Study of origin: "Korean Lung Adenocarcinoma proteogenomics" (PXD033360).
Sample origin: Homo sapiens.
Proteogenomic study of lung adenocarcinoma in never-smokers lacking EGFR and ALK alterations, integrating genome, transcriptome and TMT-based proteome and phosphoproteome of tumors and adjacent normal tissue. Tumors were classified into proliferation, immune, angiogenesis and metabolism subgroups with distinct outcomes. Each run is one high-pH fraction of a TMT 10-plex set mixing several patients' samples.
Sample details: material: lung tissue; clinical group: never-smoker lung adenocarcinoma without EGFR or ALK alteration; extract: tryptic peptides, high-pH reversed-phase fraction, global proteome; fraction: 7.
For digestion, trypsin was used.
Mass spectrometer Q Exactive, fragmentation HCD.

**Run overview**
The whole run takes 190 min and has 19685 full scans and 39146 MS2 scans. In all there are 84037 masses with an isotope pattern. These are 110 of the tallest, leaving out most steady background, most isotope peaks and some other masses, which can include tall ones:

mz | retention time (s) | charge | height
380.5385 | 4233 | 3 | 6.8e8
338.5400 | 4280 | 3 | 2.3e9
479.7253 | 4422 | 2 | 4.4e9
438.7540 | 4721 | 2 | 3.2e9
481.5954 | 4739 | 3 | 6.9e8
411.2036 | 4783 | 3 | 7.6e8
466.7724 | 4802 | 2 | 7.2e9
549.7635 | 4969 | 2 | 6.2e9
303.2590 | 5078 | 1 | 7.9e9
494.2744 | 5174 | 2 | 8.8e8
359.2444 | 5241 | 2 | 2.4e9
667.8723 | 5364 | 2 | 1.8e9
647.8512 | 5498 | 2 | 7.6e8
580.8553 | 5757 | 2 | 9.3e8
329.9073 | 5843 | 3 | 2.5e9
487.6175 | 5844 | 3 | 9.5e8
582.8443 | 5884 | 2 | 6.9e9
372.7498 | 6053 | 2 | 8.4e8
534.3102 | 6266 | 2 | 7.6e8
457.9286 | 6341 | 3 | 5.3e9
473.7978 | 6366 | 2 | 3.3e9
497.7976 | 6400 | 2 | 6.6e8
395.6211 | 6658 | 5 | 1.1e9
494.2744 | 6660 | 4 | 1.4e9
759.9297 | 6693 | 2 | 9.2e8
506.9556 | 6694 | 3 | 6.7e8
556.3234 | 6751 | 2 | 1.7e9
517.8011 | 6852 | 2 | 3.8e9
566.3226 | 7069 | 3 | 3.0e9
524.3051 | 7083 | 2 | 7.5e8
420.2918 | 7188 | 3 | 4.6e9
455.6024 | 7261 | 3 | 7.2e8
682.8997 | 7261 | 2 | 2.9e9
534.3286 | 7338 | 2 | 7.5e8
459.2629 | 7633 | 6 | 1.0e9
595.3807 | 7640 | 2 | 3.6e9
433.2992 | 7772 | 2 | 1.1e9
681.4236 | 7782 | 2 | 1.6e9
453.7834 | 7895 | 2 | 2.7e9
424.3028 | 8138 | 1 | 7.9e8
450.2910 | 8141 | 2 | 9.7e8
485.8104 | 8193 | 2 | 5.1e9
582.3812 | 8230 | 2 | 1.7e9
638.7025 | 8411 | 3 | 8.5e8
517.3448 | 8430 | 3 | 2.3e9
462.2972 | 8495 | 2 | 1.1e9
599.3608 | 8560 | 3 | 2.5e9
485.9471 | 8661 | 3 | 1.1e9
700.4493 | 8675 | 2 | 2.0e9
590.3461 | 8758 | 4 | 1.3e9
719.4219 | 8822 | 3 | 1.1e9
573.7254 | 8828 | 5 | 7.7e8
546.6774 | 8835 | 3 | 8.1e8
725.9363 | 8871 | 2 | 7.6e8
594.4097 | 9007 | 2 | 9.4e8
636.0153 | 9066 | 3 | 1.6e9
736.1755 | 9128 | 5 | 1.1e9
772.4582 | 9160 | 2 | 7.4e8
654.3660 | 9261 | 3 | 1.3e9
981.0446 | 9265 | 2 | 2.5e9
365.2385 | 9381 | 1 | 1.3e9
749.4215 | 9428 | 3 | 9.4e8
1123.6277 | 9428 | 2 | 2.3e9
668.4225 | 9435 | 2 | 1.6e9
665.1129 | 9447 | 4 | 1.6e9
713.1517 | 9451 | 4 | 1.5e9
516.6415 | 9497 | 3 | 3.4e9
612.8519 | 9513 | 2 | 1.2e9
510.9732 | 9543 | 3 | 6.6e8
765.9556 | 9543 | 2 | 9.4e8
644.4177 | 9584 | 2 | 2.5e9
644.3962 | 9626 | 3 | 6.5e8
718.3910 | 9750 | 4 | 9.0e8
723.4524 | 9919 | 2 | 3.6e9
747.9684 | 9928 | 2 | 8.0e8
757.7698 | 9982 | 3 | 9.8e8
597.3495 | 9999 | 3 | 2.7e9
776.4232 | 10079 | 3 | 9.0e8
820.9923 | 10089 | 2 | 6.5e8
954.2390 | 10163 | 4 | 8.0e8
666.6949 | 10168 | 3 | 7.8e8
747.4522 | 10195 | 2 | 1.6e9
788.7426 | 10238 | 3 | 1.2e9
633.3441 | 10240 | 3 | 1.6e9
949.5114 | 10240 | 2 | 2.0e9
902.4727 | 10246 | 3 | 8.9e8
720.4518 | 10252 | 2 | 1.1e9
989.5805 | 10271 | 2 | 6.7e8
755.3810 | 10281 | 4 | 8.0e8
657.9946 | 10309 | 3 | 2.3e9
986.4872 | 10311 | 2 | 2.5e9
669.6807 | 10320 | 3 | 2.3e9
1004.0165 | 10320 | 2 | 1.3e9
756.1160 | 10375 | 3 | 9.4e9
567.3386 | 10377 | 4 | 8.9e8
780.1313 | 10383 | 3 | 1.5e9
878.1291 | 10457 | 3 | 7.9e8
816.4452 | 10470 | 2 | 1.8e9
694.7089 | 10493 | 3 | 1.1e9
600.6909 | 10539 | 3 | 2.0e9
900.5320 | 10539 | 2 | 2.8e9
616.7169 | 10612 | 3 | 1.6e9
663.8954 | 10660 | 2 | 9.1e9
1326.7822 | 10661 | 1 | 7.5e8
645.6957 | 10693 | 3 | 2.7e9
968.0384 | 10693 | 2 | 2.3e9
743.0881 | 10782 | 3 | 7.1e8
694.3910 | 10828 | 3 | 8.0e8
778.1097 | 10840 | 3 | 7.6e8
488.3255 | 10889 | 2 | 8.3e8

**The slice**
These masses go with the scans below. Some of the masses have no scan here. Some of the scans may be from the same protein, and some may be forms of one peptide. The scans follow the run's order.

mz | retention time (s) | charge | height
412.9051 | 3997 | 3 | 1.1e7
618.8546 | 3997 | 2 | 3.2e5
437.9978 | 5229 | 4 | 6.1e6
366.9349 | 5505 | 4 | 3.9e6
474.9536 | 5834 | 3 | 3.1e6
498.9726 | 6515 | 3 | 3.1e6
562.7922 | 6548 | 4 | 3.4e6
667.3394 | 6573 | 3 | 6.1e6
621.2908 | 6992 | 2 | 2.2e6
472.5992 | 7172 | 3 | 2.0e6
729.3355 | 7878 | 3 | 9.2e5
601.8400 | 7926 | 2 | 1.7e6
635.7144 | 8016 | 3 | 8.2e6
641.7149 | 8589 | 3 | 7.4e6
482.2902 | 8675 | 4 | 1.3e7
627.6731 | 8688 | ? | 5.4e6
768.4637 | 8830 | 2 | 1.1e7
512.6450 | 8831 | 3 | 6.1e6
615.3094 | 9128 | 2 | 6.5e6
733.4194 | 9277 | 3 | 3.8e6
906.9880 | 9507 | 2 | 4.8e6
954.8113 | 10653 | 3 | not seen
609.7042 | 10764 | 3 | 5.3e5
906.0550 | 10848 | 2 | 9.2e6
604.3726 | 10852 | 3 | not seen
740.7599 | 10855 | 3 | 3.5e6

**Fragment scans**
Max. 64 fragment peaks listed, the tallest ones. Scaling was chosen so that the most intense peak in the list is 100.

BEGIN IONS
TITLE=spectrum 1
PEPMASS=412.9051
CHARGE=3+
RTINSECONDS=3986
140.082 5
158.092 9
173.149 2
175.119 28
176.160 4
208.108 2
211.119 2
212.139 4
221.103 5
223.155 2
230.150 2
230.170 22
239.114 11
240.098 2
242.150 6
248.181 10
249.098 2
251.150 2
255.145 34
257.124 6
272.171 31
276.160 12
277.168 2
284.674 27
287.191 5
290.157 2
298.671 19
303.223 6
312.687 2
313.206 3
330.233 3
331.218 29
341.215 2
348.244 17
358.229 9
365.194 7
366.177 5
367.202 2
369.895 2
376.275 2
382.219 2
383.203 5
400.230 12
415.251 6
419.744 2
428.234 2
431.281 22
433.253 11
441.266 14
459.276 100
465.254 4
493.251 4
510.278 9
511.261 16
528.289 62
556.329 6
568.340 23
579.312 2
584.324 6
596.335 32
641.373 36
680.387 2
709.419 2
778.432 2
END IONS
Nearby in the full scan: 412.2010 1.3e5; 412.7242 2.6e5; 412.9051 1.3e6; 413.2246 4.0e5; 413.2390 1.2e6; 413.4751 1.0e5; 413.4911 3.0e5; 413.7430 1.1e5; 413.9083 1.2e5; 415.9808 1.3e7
Possible identities: {"(tmt)-TQHIQQPR": 0.99}
From: Death-associated protein 1 (DAP, P51397)
Labelled peaks: y_1-NH3 at 158.09; y_1 at 175.12; int(HI-CO) at 223.16; tag ion at 230.17; int(IQ) at 242.15; int(HI) at 251.15; y_2-NH3 at 255.15; int(QQ) at 257.12; y_2 at 272.17; b_3-NH3++ at 290.16; b_3++ at 298.67; a_1 at 303.22; b_1 at 331.22; y_3-H2O at 382.22; y_3-NH3 at 383.20; y_3 at 400.23; a_2 at 431.28; b_2-H2O at 441.27; b_2 at 459.28; y_4-H2O at 510.28; y_4-NH3 at 511.26; y_4 at 528.29; a_3 at 568.34; b_3-NH3 at 579.31; b_3 at 596.34; y_5 at 641.37; b_4 at 709.42; y_6 at 778.43

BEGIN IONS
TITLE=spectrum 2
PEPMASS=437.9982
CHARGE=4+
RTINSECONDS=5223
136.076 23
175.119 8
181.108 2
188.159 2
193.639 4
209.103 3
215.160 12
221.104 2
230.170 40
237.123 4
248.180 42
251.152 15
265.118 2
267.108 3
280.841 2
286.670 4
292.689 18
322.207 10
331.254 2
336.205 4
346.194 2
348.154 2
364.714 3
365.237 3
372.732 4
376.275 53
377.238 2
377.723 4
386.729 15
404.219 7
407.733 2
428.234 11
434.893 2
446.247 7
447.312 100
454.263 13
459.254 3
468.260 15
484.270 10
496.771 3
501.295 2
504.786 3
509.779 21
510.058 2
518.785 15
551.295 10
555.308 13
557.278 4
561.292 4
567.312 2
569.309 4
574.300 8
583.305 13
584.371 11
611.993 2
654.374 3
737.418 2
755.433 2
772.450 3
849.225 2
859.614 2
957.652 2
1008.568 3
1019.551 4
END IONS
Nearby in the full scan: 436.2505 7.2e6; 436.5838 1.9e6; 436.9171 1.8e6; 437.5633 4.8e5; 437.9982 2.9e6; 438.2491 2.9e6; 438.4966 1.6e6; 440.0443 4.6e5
Possible identities: {"(tmt)-RDAVTYTEHAK(tmt)": 0.99}
From: Histone H4 (H4C1, P62805)
Labelled peaks: imm Y at 136.08; int(HA-CO) at 181.11; b_1++ at 193.64; int(HA) at 209.10; tag ion at 230.17; int(TY-CO) at 237.12; b_2++ at 251.15; int(TY) at 265.12; int(EH) at 267.11; b_3++ at 286.67; y_3++ at 292.69; b_4++ at 336.21; y_1 at 376.28; b_5-H2O++ at 377.72; b_5++ at 386.73; y_5++ at 407.73; b_9+++ at 434.89; y_2 at 447.31; b_6-H2O++ at 459.25; b_6++ at 468.26; b_2-NH3 at 484.27; b_2 at 501.30; b_7-H2O++ at 509.78; b_7++ at 518.79; b_3-NH3 at 555.31; b_8-H2O++ at 574.30; b_8++ at 583.31; y_3 at 584.37; b_4-NH3 at 654.37; b_5 at 772.45

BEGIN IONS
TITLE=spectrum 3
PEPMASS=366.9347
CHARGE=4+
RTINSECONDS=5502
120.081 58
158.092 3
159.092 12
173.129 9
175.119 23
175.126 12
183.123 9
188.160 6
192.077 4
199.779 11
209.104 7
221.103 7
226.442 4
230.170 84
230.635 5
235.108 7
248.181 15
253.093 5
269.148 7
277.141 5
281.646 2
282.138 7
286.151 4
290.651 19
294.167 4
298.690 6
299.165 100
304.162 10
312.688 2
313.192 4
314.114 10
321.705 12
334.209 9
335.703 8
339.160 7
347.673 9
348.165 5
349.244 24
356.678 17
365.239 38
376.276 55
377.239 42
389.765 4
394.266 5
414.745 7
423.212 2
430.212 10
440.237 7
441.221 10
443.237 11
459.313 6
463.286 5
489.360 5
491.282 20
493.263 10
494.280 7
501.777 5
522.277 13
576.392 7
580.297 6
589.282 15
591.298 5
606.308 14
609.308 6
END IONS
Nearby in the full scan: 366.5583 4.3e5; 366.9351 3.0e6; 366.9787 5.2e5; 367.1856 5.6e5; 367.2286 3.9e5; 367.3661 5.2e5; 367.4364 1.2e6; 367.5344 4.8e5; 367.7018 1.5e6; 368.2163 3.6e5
Possible identities: {"(tmt)-FNDFDHRER": 0.99}
From: SAFB-like transcription modulator (SLTM, Q9NWH9)
Labelled peaks: imm F at 120.08; y_1-NH3 at 158.09; y_1 at 175.12; y_4+++ at 199.78; tag ion at 230.17; y_3++ at 230.64; int(DH) at 253.09; y_2-H2O at 286.15; y_4-NH3++ at 290.65; int(HR) at 294.17; y_4++ at 299.17; y_2 at 304.16; y_5-H2O++ at 347.67; y_5-NH3++ at 348.17; a_1 at 349.24; y_5++ at 356.68; b_1 at 377.24; int(HRE) at 423.21; y_6++ at 430.21; y_3-NH3 at 443.24; a_2 at 463.29; b_2 at 491.28; y_4-NH3 at 580.30; b_3-NH3 at 589.28; b_3 at 606.31

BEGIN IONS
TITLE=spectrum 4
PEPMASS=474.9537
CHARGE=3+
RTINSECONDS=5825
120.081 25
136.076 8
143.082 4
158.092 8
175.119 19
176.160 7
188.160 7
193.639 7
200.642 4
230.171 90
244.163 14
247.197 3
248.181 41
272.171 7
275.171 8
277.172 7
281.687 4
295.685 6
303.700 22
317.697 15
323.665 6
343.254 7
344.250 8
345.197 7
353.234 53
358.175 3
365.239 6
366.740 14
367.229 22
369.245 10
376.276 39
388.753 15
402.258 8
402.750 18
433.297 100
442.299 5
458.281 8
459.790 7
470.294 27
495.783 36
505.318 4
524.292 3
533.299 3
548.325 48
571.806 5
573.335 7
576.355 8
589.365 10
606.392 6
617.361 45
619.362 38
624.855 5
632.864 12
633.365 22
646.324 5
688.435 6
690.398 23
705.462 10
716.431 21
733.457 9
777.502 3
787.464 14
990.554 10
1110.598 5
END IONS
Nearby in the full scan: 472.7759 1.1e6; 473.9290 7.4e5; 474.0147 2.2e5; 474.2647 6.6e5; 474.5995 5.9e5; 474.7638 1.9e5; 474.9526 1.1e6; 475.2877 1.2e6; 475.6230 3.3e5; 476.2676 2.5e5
Possible identities: {"(tmt)-RTFVAADGK(tmt)": 0.99}
From: Glia-derived nexin (SERPINE2, P07093)
Labelled peaks: imm F at 120.08; int(AA) at 143.08; b_1++ at 193.64; tag ion at 230.17; b_2++ at 244.16; b_3++ at 317.70; b_4++ at 367.23; y_1 at 376.28; b_5++ at 402.75; y_2 at 433.30; b_2-NH3 at 470.29; b_7++ at 495.78; b_8++ at 524.29; y_3 at 548.33; a_3 at 606.39; b_3-NH3 at 617.36; y_4 at 619.36; y_5 at 690.40; a_4 at 705.46; b_4-NH3 at 716.43; b_4 at 733.46; b_5-NH3 at 787.46; b_7 at 990.55

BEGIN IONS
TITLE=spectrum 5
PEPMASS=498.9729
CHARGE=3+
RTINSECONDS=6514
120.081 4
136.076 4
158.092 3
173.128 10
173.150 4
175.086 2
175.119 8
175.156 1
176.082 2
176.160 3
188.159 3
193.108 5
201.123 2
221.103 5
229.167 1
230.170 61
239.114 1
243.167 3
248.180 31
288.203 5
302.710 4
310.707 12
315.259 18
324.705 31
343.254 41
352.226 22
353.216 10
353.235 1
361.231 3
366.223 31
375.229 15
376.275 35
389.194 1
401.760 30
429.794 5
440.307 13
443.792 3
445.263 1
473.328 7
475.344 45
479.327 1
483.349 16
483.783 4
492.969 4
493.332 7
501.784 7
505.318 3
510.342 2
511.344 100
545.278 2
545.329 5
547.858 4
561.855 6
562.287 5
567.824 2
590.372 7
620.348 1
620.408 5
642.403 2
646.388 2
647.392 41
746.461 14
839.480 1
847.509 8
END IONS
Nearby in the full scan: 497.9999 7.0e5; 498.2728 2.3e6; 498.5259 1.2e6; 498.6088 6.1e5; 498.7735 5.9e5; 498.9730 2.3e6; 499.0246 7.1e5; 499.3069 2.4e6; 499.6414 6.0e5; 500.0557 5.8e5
Possible identities: {"(tmt)-LPAHTVGDVK(tmt)": 0.99}
From: Progranulin (GRN, P28799)
Labelled peaks: int(TV-CO) at 173.13; int(TV) at 201.12; int(HT-H2O) at 221.10; tag ion at 230.17; int(HT) at 239.11; a_1 at 315.26; b_4++ at 324.71; b_1 at 343.25; b_5-H2O++ at 366.22; b_5++ at 375.23; y_1 at 376.28; b_2 at 440.31; y_2 at 475.34; a_3 at 483.35; y_7-H2O++ at 483.78; prec-H2O+++ at 492.97; b_3-H2O at 493.33; b_8-H2O++ at 501.78; b_3 at 511.34; y_9-H2O++ at 567.82; y_3 at 590.37; y_4 at 647.39; y_5 at 746.46; y_6 at 847.51

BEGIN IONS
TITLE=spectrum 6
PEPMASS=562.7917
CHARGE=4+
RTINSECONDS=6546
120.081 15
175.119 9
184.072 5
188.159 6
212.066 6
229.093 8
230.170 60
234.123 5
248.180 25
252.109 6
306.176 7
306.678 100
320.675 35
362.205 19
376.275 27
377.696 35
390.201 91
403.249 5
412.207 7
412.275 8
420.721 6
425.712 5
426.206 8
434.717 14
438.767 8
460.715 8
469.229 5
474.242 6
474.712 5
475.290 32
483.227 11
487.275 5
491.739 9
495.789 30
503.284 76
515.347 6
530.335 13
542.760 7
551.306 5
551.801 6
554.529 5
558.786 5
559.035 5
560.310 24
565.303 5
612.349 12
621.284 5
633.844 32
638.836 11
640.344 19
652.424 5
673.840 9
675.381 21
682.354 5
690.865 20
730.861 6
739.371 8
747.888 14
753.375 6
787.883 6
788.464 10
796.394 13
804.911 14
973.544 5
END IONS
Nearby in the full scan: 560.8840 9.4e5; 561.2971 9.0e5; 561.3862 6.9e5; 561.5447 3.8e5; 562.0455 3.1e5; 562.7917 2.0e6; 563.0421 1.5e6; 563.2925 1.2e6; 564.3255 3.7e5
Possible identities: {"(tmt)-C(cam)LHNNNFENALC(cam)RK(tmt)": 0.99}
From: Cytochrome c oxidase assembly protein COX19 (COX19, Q49B96)
Labelled peaks: imm F at 120.08; int(NN) at 229.09; tag ion at 230.17; int(HN) at 252.11; b_3++ at 320.68; a_1 at 362.21; y_1 at 376.28; b_4++ at 377.70; b_1 at 390.20; y_4++ at 403.25; b_5-H2O++ at 425.71; b_5-NH3++ at 426.21; b_5++ at 434.72; y_5++ at 438.77; a_2 at 475.29; b_6-NH3++ at 483.23; y_6-NH3++ at 487.28; b_6++ at 491.74; y_6++ at 495.79; b_2 at 503.28; y_2-NH3 at 515.35; y_7-H2O++ at 551.31; y_7-NH3++ at 551.80; y_7++ at 560.31; a_3 at 612.35; b_8-NH3++ at 621.28; y_8++ at 633.84; b_3 at 640.34; y_3-NH3 at 675.38; y_9-NH3++ at 682.35; y_9++ at 690.87; y_10-NH3++ at 739.37; y_10++ at 747.89; y_4-NH3 at 788.46; y_11-NH3++ at 796.39; y_11++ at 804.91; y_6-NH3 at 973.54

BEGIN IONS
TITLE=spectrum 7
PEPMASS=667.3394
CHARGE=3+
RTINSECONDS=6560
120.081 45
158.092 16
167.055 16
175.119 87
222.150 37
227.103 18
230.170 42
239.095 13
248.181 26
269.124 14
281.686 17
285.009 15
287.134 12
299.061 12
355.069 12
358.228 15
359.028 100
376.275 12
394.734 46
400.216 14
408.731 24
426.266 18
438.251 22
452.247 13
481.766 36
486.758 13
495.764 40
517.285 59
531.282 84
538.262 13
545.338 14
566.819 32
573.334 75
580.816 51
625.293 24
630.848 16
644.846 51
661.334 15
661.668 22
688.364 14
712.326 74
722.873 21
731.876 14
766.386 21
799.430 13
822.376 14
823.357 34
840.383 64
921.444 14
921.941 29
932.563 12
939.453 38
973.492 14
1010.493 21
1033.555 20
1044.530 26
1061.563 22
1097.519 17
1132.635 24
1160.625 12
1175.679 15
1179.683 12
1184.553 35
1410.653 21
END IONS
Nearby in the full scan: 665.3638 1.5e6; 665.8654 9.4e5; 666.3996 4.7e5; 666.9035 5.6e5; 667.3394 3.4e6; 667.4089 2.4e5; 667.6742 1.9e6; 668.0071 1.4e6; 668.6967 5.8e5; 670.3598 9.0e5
Possible identities: {"(tmt)-GRFPESSAVQSSSFER": 0.99}
From: SAFB-like transcription modulator (SLTM, Q9NWH9)
Labelled peaks: imm F at 120.08; y_1-NH3 at 158.09; y_1 at 175.12; b_2++ at 222.15; int(PE) at 227.10; tag ion at 230.17; y_2-NH3 at 287.13; b_5-NH3++ at 400.22; b_5++ at 408.73; b_2-NH3 at 426.27; b_6++ at 452.25; b_7-H2O++ at 486.76; b_7++ at 495.76; b_8++ at 531.28; y_4 at 538.26; b_3-NH3 at 573.33; b_9++ at 580.82; y_5 at 625.29; b_10++ at 644.85; prec-H2O+++ at 661.33; prec-NH3+++ at 661.67; b_11++ at 688.36; y_6 at 712.33; b_12-H2O++ at 722.87; b_12++ at 731.88; b_13-H2O++ at 766.39; b_5-NH3 at 799.43; y_7-H2O at 822.38; y_7-NH3 at 823.36; y_7 at 840.38; y_8-H2O at 921.44; y_8 at 939.45; b_7-NH3 at 973.49; y_9 at 1010.49; b_8-NH3 at 1044.53; b_8 at 1061.56; y_10 at 1097.52; a_9 at 1132.64; b_9 at 1160.63; y_11 at 1184.55; y_13 at 1410.65

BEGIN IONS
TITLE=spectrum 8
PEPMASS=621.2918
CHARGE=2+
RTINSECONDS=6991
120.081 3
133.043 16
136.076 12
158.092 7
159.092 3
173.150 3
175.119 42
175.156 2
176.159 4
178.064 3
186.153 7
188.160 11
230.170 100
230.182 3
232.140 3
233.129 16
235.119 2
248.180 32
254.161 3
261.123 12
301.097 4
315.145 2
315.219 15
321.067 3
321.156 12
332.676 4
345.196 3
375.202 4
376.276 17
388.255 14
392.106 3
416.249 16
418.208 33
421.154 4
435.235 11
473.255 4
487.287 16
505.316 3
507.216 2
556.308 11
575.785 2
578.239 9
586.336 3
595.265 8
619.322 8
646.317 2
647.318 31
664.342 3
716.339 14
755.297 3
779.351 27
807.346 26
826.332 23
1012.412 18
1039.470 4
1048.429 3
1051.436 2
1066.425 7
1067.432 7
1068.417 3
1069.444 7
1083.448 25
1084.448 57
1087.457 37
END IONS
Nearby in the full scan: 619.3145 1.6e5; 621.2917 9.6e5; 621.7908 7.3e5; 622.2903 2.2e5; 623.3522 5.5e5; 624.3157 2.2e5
Possible identities: {"(tmt)-WAC(cam)C(cam)PYR": 0.98}
From: Progranulin (GRN, P28799)
Labelled peaks: imm C(cam) at 133.04; imm Y at 136.08; y_1-NH3 at 158.09; imm W at 159.09; y_1 at 175.12; tag ion at 230.17; y_2-NH3 at 321.16; a_1 at 388.26; int(AC(cam)C(cam)) at 392.11; b_1 at 416.25; y_3-NH3 at 418.21; int(C(cam)PY) at 421.15; y_3 at 435.24; b_2 at 487.29; y_4-NH3 at 578.24; y_4 at 595.27; a_3 at 619.32; b_3 at 647.32; y_5 at 755.30; a_4 at 779.35; b_4 at 807.35; y_6 at 826.33

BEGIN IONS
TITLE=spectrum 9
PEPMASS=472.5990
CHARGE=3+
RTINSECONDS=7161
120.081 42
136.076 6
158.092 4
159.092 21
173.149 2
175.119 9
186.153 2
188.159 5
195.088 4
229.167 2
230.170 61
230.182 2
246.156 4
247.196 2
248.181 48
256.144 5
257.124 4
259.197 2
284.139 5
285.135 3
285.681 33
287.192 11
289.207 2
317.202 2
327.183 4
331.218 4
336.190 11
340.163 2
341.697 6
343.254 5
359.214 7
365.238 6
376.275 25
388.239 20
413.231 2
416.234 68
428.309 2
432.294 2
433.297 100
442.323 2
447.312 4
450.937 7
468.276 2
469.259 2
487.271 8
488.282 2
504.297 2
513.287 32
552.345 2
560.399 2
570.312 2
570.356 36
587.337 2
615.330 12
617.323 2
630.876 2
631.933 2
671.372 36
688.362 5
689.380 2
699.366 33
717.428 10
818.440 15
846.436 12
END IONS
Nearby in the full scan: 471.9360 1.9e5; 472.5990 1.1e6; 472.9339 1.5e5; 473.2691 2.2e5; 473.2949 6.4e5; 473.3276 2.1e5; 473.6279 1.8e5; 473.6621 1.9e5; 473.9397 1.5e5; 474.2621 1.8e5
Possible identities: {"(tmt)-GEPWFHGK(tmt)": 0.99}
From: SHC-transforming protein 1 (SHC1, P29353)
Labelled peaks: imm F at 120.08; imm W at 159.09; int(HG) at 195.09; tag ion at 230.17; int(PW-CO) at 256.14; a_1 at 259.20; int(PW) at 284.14; int(FH) at 285.14; y_3++ at 285.68; b_1 at 287.19; y_4++ at 359.21; y_1 at 376.28; a_2 at 388.24; b_2 at 416.23; y_2 at 433.30; b_3 at 513.29; y_3-H2O at 552.35; y_3 at 570.36; a_4 at 671.37; b_4 at 699.37; y_4 at 717.43; a_5 at 818.44; b_5 at 846.44

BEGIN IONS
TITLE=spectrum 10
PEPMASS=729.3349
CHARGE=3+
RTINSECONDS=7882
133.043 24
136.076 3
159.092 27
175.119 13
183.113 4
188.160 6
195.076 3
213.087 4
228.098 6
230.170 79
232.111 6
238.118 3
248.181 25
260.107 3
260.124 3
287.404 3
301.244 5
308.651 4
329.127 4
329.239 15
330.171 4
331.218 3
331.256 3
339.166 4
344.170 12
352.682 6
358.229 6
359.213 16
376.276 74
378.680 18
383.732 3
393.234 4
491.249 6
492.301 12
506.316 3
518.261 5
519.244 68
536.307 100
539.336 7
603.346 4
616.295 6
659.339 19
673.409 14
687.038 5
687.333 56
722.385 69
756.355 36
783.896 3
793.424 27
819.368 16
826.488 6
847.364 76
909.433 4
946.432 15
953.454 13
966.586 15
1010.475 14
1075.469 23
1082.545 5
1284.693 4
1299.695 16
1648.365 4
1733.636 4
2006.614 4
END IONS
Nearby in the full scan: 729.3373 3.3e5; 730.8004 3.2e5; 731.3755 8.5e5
Possible identities: {"(tmt)-EC(cam)PAC(cam)VETGC(cam)AWC(cam)K(tmt)": 0.99}
From: Plexin-C1 (PLXNC1, O60486)
Labelled peaks: imm C(cam) at 133.04; imm W at 159.09; tag ion at 230.17; int(C(cam)V-CO) at 232.11; int(C(cam)V) at 260.11; int(C(cam)PA) at 329.13; a_1 at 331.22; b_1 at 359.21; y_1 at 376.28; a_2 at 491.25; b_2 at 519.24; y_2 at 536.31; b_3 at 616.30; a_4 at 659.34; b_4 at 687.33; y_3 at 722.39; y_4 at 793.42; a_5 at 819.37; b_5 at 847.36; b_6 at 946.43; y_5 at 953.45; y_6 at 1010.48; b_7 at 1075.47

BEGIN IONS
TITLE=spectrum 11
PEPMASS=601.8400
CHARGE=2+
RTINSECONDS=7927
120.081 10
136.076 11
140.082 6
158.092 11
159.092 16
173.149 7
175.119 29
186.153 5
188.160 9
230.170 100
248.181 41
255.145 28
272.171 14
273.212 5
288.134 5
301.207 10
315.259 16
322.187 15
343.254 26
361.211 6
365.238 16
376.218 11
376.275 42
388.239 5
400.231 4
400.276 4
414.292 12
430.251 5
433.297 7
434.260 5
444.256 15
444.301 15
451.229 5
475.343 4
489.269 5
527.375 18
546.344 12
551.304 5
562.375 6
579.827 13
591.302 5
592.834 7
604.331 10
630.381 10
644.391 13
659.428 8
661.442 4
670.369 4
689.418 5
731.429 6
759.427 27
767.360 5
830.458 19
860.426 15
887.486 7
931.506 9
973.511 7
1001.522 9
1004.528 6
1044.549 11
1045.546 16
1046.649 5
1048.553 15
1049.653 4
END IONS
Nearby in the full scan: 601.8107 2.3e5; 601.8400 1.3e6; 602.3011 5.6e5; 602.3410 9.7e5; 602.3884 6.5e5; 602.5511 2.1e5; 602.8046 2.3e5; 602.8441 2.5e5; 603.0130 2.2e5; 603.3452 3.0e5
Possible identities: {"(tmt)-LTWEATPR": 0.99}
From: E3 ubiquitin-protein ligase SIAH2 (SIAH2, O43255) (or a close relative)
Labelled peaks: y_1-NH3 at 158.09; imm W at 159.09; y_1 at 175.12; tag ion at 230.17; y_2-NH3 at 255.15; y_2 at 272.17; a_1 at 315.26; b_1 at 343.25; y_4 at 444.26; b_2 at 444.30; prec-H2O++ at 592.83; b_3 at 630.38; a_4 at 731.43; b_4 at 759.43; b_5 at 830.46; y_7 at 860.43; b_6 at 931.51

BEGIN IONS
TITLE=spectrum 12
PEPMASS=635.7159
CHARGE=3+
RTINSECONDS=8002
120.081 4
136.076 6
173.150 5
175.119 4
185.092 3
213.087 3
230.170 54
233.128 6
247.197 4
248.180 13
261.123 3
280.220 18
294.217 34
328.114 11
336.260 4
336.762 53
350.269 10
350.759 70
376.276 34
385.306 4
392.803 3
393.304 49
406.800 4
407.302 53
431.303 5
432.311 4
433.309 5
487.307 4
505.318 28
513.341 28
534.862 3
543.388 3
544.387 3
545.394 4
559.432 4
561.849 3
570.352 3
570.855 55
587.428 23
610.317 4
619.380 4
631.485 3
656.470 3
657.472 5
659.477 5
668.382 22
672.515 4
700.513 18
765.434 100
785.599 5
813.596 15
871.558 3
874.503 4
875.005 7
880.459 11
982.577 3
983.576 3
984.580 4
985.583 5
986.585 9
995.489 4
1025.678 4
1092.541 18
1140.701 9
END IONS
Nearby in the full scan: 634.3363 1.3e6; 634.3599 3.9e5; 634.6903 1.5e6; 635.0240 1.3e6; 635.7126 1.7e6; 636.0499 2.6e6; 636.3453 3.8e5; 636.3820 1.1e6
Possible identities: {"(tmt)-K(tmt)LLPDDPYEK(tmt)": 0.99}
From: Glutathione S-transferase omega-1 (GSTO1, P78417)
Labelled peaks: imm Y at 136.08; int(PD-CO) at 185.09; int(PD) at 213.09; tag ion at 230.17; int(PY-CO) at 233.13; int(PY) at 261.12; b_1++ at 294.22; int(PDD) at 328.11; b_2++ at 350.76; y_1 at 376.28; b_3++ at 407.30; y_2-H2O at 487.31; y_2 at 505.32; b_5++ at 513.34; a_1 at 559.43; b_6-H2O++ at 561.85; b_6++ at 570.86; b_1 at 587.43; b_7++ at 619.38; y_3 at 668.38; a_2 at 672.52; b_2 at 700.51; y_4 at 765.43; a_3 at 785.60; b_3 at 813.60; y_5 at 880.46; y_6 at 995.49; b_5 at 1025.68; y_7 at 1092.54; b_6 at 1140.70

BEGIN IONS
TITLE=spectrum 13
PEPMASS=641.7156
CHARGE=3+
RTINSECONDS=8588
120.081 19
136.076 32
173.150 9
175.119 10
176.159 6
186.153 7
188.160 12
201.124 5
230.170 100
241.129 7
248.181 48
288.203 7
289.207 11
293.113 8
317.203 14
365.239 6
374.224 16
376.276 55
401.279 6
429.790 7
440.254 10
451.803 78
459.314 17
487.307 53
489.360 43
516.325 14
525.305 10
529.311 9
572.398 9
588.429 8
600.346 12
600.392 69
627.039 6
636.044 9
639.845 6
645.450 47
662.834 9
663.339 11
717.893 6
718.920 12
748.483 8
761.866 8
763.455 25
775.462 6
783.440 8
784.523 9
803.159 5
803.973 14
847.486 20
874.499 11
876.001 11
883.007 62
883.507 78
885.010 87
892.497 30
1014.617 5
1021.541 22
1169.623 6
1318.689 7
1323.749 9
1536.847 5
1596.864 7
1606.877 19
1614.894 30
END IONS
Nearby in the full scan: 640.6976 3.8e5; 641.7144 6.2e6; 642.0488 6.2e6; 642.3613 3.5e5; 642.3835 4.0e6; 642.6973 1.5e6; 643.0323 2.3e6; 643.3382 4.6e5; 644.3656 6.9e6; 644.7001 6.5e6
Possible identities: {"(tmt)-SGLIYEETRGVLK(tmt)": 0.99}
From: Histone H4 (H4C1, P62805)
Labelled peaks: imm Y at 136.08; tag ion at 230.17; a_1 at 289.21; int(YE) at 293.11; b_1 at 317.20; b_2 at 374.22; y_1 at 376.28; y_5++ at 401.28; y_6++ at 451.80; a_3 at 459.31; b_3 at 487.31; y_2 at 489.36; y_7++ at 516.33; a_4 at 572.40; y_3 at 588.43; b_4 at 600.39; prec-NH3+++ at 636.04; b_9++ at 639.85; y_4 at 645.45; b_11++ at 717.89; y_10++ at 718.92; b_5 at 763.46; y_11++ at 775.46; y_5-NH3 at 784.52; y_12++ at 803.97; b_6 at 892.50; y_7-NH3 at 1014.62; b_7 at 1021.54; b_10-NH3 at 1318.69; y_9 at 1323.75

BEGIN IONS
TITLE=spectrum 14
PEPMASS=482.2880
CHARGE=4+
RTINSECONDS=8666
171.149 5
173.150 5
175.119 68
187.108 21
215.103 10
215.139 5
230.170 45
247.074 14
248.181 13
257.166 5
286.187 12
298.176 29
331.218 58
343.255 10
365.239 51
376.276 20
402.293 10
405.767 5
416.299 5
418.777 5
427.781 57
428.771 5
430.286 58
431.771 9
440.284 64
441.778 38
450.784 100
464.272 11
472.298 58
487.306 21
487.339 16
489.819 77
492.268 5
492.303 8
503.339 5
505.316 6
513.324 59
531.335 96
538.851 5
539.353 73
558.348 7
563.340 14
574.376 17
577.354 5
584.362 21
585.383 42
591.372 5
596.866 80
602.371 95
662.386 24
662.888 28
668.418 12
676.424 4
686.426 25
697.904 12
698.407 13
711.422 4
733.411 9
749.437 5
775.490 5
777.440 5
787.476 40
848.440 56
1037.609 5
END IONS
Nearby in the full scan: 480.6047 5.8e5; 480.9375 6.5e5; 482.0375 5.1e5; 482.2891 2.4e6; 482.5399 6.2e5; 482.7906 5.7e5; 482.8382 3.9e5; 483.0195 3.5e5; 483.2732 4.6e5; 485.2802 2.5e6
Possible identities: {"(tmt)-TVTAMDVVYALK(tmt)R selected as M+1": 0.99}
From: Histone H4 (H4C1, P62805)
Labelled peaks: y_1 at 175.12; int(DV-CO) at 187.11; int(DV) at 215.10; tag ion at 230.17; int(MD) at 247.07; b_1 at 331.22; a_2 at 402.29; b_2 at 430.29; y_5-NH3++ at 431.77; y_5++ at 440.28; y_6++ at 489.82; a_3 at 503.34; b_3-H2O at 513.32; b_3 at 531.34; y_7++ at 539.35; a_4 at 574.38; b_4-H2O at 584.36; y_8++ at 596.87; b_4 at 602.37; y_9++ at 662.39; y_9++ M+1 at 662.89; y_10++ at 697.90; y_10++ M+1 at 698.41; b_5 at 733.41; b_6 at 848.44

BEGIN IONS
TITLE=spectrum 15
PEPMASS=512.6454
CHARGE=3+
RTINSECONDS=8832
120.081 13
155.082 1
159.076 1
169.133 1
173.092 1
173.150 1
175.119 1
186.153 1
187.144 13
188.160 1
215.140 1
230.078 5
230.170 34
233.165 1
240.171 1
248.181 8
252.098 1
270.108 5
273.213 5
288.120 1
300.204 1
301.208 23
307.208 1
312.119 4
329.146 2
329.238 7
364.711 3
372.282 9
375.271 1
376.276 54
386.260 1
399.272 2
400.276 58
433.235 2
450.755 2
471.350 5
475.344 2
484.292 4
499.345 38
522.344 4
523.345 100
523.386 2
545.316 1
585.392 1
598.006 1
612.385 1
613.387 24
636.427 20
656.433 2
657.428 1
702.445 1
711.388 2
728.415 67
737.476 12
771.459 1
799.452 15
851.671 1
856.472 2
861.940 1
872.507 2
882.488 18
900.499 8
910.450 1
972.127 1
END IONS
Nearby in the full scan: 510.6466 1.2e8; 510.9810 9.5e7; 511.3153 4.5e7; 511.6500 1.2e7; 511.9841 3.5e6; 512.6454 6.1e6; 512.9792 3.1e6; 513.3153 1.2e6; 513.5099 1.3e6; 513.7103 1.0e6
Possible identities: {"(tmt)-AVVNDATIFK(tmt)": 0.99}
From: Cullin-5 (CUL5, Q93034)
Labelled peaks: imm F at 120.08; int(AT-H2O) at 155.08; int(AT) at 173.09; int(TI-CO) at 187.14; int(TI) at 215.14; int(ND) at 230.08; tag ion at 230.17; int(DAT-H2O) at 270.11; a_1 at 273.21; int(DAT) at 288.12; b_1 at 301.21; int(VND) at 329.15; a_2 at 372.28; y_1 at 376.28; b_2 at 400.28; a_3 at 471.35; b_3 at 499.35; y_2 at 523.35; a_4 at 585.39; b_4 at 613.39; y_3 at 636.43; b_5-NH3 at 711.39; b_5 at 728.42; y_4 at 737.48; a_6 at 771.46; b_6 at 799.45; a_7 at 872.51; b_7-H2O at 882.49; b_7 at 900.50

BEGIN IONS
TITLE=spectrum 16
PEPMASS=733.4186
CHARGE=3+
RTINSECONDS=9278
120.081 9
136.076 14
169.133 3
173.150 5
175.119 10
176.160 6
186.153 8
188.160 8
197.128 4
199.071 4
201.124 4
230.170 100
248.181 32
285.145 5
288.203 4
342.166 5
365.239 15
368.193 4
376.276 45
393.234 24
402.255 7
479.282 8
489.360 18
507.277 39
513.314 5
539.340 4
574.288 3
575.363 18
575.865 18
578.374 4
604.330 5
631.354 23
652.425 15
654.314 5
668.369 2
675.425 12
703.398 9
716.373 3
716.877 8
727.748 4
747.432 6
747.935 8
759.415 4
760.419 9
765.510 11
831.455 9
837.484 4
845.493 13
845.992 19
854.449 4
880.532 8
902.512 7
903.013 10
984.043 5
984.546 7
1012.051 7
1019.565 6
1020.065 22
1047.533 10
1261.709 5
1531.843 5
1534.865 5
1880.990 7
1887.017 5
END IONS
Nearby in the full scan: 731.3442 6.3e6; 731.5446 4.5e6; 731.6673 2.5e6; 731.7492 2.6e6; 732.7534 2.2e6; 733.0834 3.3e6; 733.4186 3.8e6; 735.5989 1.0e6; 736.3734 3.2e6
Possible identities: no peptide assigned
Some peaks fit a peptide that may have been co-isolated: (tmt)-YNPVGASELRDLYLK(tmt), charge 3, m/z 732.75; its peaks: y_1 at 376.28; y_2 at 489.36; b_2 at 507.28; b_3 at 604.33; y_3 at 652.43; b_4 at 703.40; b_5 at 760.42; y_4 at 765.51; b_6 at 831.46; y_5 at 880.53; b_8 at 1047.53

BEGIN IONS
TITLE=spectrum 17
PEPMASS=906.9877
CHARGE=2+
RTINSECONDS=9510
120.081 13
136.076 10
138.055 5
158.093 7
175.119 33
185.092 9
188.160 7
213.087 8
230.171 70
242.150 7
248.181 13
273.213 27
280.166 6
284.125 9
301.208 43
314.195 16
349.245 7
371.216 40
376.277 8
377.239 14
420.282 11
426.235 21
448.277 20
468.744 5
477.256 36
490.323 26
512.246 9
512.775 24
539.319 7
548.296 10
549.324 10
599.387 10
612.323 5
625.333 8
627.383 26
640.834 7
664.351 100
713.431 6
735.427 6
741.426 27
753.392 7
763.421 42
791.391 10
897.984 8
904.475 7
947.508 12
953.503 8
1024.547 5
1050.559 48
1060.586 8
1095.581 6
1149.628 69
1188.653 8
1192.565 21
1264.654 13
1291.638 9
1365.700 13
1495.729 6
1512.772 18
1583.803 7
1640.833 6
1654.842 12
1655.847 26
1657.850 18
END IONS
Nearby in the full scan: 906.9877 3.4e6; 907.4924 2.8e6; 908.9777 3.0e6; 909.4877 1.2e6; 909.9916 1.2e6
Possible identities: {"(tmt)-AFTDVPSIQIYSSR": 0.99}
From: CLIP-associating protein 2 (CLASP2, O75122)
Labelled peaks: imm F at 120.08; imm Y at 136.08; y_1-NH3 at 158.09; y_1 at 175.12; int(PS) at 185.09; tag ion at 230.17; int(IQ) at 242.15; a_1 at 273.21; b_1 at 301.21; a_2 at 420.28; int(PSIQ) at 426.24; b_2 at 448.28; y_8-NH3++ at 468.74; y_8++ at 477.26; y_4 at 512.25; int(PSIQI) at 539.32; b_3 at 549.32; y_5 at 625.33; b_4 at 664.35; a_5 at 735.43; y_6 at 753.39; b_5 at 763.42; prec-H2O++ at 897.98; b_7 at 947.51; y_8 at 953.50; y_9 at 1050.56; b_8 at 1060.59; y_10 at 1149.63; b_9 at 1188.65; y_11 at 1264.65; y_12 at 1365.70; y_13 at 1512.77

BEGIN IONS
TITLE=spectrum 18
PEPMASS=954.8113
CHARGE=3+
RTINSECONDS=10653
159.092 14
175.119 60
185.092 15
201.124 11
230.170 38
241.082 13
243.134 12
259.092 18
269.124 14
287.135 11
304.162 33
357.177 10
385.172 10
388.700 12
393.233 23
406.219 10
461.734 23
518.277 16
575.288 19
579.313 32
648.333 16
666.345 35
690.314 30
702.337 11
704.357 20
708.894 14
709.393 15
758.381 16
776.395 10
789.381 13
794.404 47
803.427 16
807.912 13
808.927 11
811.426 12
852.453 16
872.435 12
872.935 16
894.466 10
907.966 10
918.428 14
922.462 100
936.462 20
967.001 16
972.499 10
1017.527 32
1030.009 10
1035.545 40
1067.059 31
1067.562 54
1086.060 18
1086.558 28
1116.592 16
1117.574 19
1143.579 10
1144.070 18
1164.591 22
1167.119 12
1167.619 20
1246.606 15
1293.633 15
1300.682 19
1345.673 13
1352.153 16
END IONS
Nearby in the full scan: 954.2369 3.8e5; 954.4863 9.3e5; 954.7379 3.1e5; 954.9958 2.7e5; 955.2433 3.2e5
Possible identities: {"(tmt)-TEDDVEREAQLVEQWVGLTEER selected as M+2": 0.99}
From: Kinesin-like protein KIF13A (KIF13A, Q9H1H9)
Labelled peaks: imm W at 159.09; y_1 at 175.12; tag ion at 230.17; y_2-NH3 at 287.14; y_2 at 304.16; int(VEQ) at 357.18; b_3 at 575.29; b_4 at 690.31; y_6 at 704.36; b_11++ at 758.38; b_5 at 789.38; y_7 at 803.43; b_12++ at 807.91; b_13++ at 872.44; b_13++ M+1 at 872.94; b_6 at 918.43; b_14++ at 936.46; y_18++ at 1086.06; y_18++ M+1 at 1086.56; y_9 at 1117.57; y_19++ at 1143.58; y_10 at 1246.61; y_11 at 1345.67

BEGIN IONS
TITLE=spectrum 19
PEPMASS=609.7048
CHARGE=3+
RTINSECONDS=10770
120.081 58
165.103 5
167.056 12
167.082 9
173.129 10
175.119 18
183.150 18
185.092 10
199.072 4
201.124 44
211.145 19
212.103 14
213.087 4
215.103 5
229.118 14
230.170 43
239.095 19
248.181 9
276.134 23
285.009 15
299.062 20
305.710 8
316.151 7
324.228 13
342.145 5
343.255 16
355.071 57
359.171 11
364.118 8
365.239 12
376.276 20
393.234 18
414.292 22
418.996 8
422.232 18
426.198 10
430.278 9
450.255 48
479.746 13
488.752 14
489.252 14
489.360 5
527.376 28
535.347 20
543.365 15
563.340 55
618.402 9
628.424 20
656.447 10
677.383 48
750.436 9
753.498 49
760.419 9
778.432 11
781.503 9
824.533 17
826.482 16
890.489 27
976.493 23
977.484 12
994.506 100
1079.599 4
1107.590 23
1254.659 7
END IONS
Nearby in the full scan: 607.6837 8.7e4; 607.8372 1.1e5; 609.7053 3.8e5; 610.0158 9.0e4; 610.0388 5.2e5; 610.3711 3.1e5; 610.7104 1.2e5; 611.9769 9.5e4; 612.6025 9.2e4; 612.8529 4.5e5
Possible identities: {"(tmt)-LALTM(ox)DLAPLLLAAR": 0.99}
From: UPF0598 protein C8orf82 (C8orf82, Q6P1X6)
Labelled peaks: y_1 at 175.12; tag ion at 230.17; b_1 at 343.26; b_2 at 414.29; y_4 at 430.28; b_3 at 527.38; y_5 at 543.37; b_4 at 628.42; y_6 at 656.45; y_7 at 753.50; y_8 at 824.53; b_6 at 890.49

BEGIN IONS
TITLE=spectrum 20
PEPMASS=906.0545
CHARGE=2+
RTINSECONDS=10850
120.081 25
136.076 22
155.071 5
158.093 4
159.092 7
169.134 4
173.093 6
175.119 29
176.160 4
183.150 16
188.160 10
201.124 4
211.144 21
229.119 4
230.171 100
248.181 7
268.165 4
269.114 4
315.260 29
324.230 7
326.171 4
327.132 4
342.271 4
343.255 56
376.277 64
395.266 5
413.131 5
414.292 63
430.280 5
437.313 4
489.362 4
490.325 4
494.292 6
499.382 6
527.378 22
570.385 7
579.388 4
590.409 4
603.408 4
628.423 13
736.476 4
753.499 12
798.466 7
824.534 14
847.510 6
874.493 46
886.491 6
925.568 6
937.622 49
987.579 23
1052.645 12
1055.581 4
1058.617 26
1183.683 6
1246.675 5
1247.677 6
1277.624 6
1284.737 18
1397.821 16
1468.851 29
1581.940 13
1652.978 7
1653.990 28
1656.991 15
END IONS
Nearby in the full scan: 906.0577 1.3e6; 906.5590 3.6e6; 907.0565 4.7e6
Compared with scan 19, the neutral mass is about 16.00 Da lighter. Recurring here: scan 19's b_1, b_2, b_3, b_4, y_1, y_4, y_7 and y_8. Moved by the same mass: that scan's b_6 to 874.49.
Possible identities: {"(tmt)-LALTMDLAPLLLAAR": 0.99}
From: UPF0598 protein C8orf82 (C8orf82, Q6P1X6)
Labelled peaks: y_1-NH3 at 158.09; y_1 at 175.12; int(PL-CO) at 183.15; int(DL-CO) at 201.12; int(PL) at 211.14; int(DL) at 229.12; tag ion at 230.17; a_1 at 315.26; int(PLL) at 324.23; b_1 at 343.26; int(LAPL) at 395.27; b_2 at 414.29; y_4 at 430.28; int(PLLL) at 437.31; a_3 at 499.38; b_3 at 527.38; int(PLLLAA) at 579.39; b_4 at 628.42; y_7-NH3 at 736.48; y_7 at 753.50; y_8 at 824.53; b_6 at 874.49; y_9 at 937.62; b_7 at 987.58; y_10 at 1052.65; b_8 at 1058.62; y_11 at 1183.68; y_12 at 1284.74; y_13 at 1397.82; y_14 at 1468.85

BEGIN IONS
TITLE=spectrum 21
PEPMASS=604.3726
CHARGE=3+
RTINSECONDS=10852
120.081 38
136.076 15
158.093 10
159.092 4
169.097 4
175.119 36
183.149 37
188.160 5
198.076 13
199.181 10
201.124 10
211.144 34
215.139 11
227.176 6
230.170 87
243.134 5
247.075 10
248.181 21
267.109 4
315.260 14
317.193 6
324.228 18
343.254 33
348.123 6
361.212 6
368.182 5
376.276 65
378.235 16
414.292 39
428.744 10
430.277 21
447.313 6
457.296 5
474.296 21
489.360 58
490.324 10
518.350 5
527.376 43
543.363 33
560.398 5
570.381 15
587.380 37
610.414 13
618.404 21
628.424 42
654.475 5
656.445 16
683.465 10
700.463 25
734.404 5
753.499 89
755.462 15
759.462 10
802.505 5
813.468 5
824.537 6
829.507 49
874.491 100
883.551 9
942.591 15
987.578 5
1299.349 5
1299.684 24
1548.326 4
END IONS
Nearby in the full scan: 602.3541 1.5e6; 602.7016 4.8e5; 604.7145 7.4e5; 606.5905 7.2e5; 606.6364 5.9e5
Same neutral mass as scan 20, in a different charge state and at about the same time. Recurring here: that scan's b_3, b_4, b_6, b_7, y_1, y_4, y_7 and y_8.
Possible identities: {"(tmt)-LALTMDLAPLLLAAR": 0.99}
From: UPF0598 protein C8orf82 (C8orf82, Q6P1X6)
Labelled peaks: y_1-NH3 at 158.09; y_1 at 175.12; tag ion at 230.17; a_1 at 315.26; y_3 at 317.19; int(PLL) at 324.23; b_1 at 343.25; int(TMD) at 348.12; b_2 at 414.29; y_4 at 430.28; b_3 at 527.38; y_5 at 543.36; b_4-H2O at 610.41; b_4 at 628.42; y_6 at 656.45; y_7 at 753.50; b_5 at 759.46; y_8 at 824.54; b_6 at 874.49; b_7 at 987.58

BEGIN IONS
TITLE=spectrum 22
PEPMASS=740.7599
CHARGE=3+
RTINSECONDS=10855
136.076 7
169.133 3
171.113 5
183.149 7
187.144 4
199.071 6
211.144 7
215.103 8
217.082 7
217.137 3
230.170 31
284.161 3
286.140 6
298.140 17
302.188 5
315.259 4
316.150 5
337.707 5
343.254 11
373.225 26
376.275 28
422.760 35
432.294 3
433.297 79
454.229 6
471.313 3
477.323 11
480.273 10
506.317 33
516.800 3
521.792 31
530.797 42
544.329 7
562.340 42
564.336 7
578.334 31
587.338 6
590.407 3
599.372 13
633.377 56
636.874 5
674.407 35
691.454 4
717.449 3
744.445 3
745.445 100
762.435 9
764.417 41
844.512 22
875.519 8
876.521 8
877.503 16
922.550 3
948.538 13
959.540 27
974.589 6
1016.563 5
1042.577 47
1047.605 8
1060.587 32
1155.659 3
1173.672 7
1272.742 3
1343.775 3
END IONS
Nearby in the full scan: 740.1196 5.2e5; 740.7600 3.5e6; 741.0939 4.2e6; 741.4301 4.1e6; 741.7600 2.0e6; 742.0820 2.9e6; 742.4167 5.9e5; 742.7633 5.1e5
Possible identities: {"(tmt)-LYPAAVDTIVAIMAEGK(tmt)": 0.99}
From: Malignant T-cell-amplified sequence 1 (MCTS1, Q9ULC4)
Labelled peaks: imm Y at 136.08; int(AV) at 171.11; int(DT-H2O) at 199.07; int(VD) at 215.10; int(DT) at 217.08; tag ion at 230.17; int(AVD) at 286.14; int(VDT-H2O) at 298.14; a_1 at 315.26; int(VDT) at 316.15; b_1 at 343.25; y_1 at 376.28; y_2 at 433.30; int(PAAVD) at 454.23; b_2 at 506.32; y_3-H2O at 544.33; y_3 at 562.34; y_4 at 633.38; b_4 at 674.41; a_5 at 717.45; b_5 at 745.45; y_5 at 764.42; b_6 at 844.51; y_6 at 877.50; y_7 at 948.54; b_7 at 959.54; b_8-H2O at 1042.58; y_8 at 1047.61; b_8 at 1060.59; b_9-H2O at 1155.66; b_9 at 1173.67; b_10 at 1272.74; b_11 at 1343.78

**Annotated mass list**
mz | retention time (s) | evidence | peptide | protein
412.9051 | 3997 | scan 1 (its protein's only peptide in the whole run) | (tmt)-TQHIQQPR | DAP (rests on one peptide)
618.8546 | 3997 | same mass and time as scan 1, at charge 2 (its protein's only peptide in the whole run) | (tmt)-TQHIQQPR | DAP (rests on one peptide)
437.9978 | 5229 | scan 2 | (tmt)-RDAVTYTEHAK(tmt) | H4C1
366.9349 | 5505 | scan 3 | (tmt)-FNDFDHRER | SLTM
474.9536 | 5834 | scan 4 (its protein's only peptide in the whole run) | (tmt)-RTFVAADGK(tmt) | SERPINE2 (rests on one peptide)
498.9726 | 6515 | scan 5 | (tmt)-LPAHTVGDVK(tmt) | GRN
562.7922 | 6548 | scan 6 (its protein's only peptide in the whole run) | (tmt)-C(cam)LHNNNFENALC(cam)RK(tmt) | COX19 (rests on one peptide)
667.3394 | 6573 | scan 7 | (tmt)-GRFPESSAVQSSSFER | SLTM
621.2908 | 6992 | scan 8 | (tmt)-WAC(cam)C(cam)PYR | GRN
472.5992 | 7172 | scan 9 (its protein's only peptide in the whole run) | (tmt)-GEPWFHGK(tmt) | SHC1 (rests on one peptide)
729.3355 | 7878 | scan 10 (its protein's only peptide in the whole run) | (tmt)-EC(cam)PAC(cam)VETGC(cam)AWC(cam)K(tmt) | PLXNC1 (rests on one peptide)
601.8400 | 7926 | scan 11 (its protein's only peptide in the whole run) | (tmt)-LTWEATPR | SIAH2 (or a close relative) (rests on one peptide)
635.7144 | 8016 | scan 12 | (tmt)-K(tmt)LLPDDPYEK(tmt) | GSTO1
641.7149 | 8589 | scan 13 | (tmt)-SGLIYEETRGVLK(tmt) | H4C1
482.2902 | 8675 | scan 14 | (tmt)-TVTAMDVVYALK(tmt)R selected as M+1 | H4C1
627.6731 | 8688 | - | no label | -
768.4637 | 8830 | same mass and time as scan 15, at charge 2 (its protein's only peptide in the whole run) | (tmt)-AVVNDATIFK(tmt) | CUL5 (rests on one peptide)
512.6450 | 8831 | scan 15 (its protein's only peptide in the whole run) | (tmt)-AVVNDATIFK(tmt) | CUL5 (rests on one peptide)
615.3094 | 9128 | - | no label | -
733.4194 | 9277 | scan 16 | no label | -
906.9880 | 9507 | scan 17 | (tmt)-AFTDVPSIQIYSSR | CLASP2
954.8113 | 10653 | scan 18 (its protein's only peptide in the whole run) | (tmt)-TEDDVEREAQLVEQWVGLTEER selected as M+2 | KIF13A (rests on one peptide)
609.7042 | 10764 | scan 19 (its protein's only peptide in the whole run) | (tmt)-LALTM(ox)DLAPLLLAAR | C8orf82 (rests on one peptide)
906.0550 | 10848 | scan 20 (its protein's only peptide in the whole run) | (tmt)-LALTMDLAPLLLAAR | C8orf82 (rests on one peptide)
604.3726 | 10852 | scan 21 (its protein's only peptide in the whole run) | (tmt)-LALTMDLAPLLLAAR | C8orf82 (rests on one peptide)
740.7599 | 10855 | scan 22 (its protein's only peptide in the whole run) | (tmt)-LYPAAVDTIVAIMAEGK(tmt) | MCTS1 (rests on one peptide)

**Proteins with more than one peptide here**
- Scans 2, 13 and 14: 3 peptides of Histone H4 (H4C1, P62805). These scans cover residues 48-60, 68-78 and 81-93 of its 103 residues.
- Scans 3 and 7: 2 peptides of SAFB-like transcription modulator (SLTM, Q9NWH9). These scans cover residues 768-792 of its 1034 residues.
- Scans 5 and 8: 2 peptides of Progranulin (GRN, P28799). These scans cover residues 274-283 and 541-547 of its 593 residues.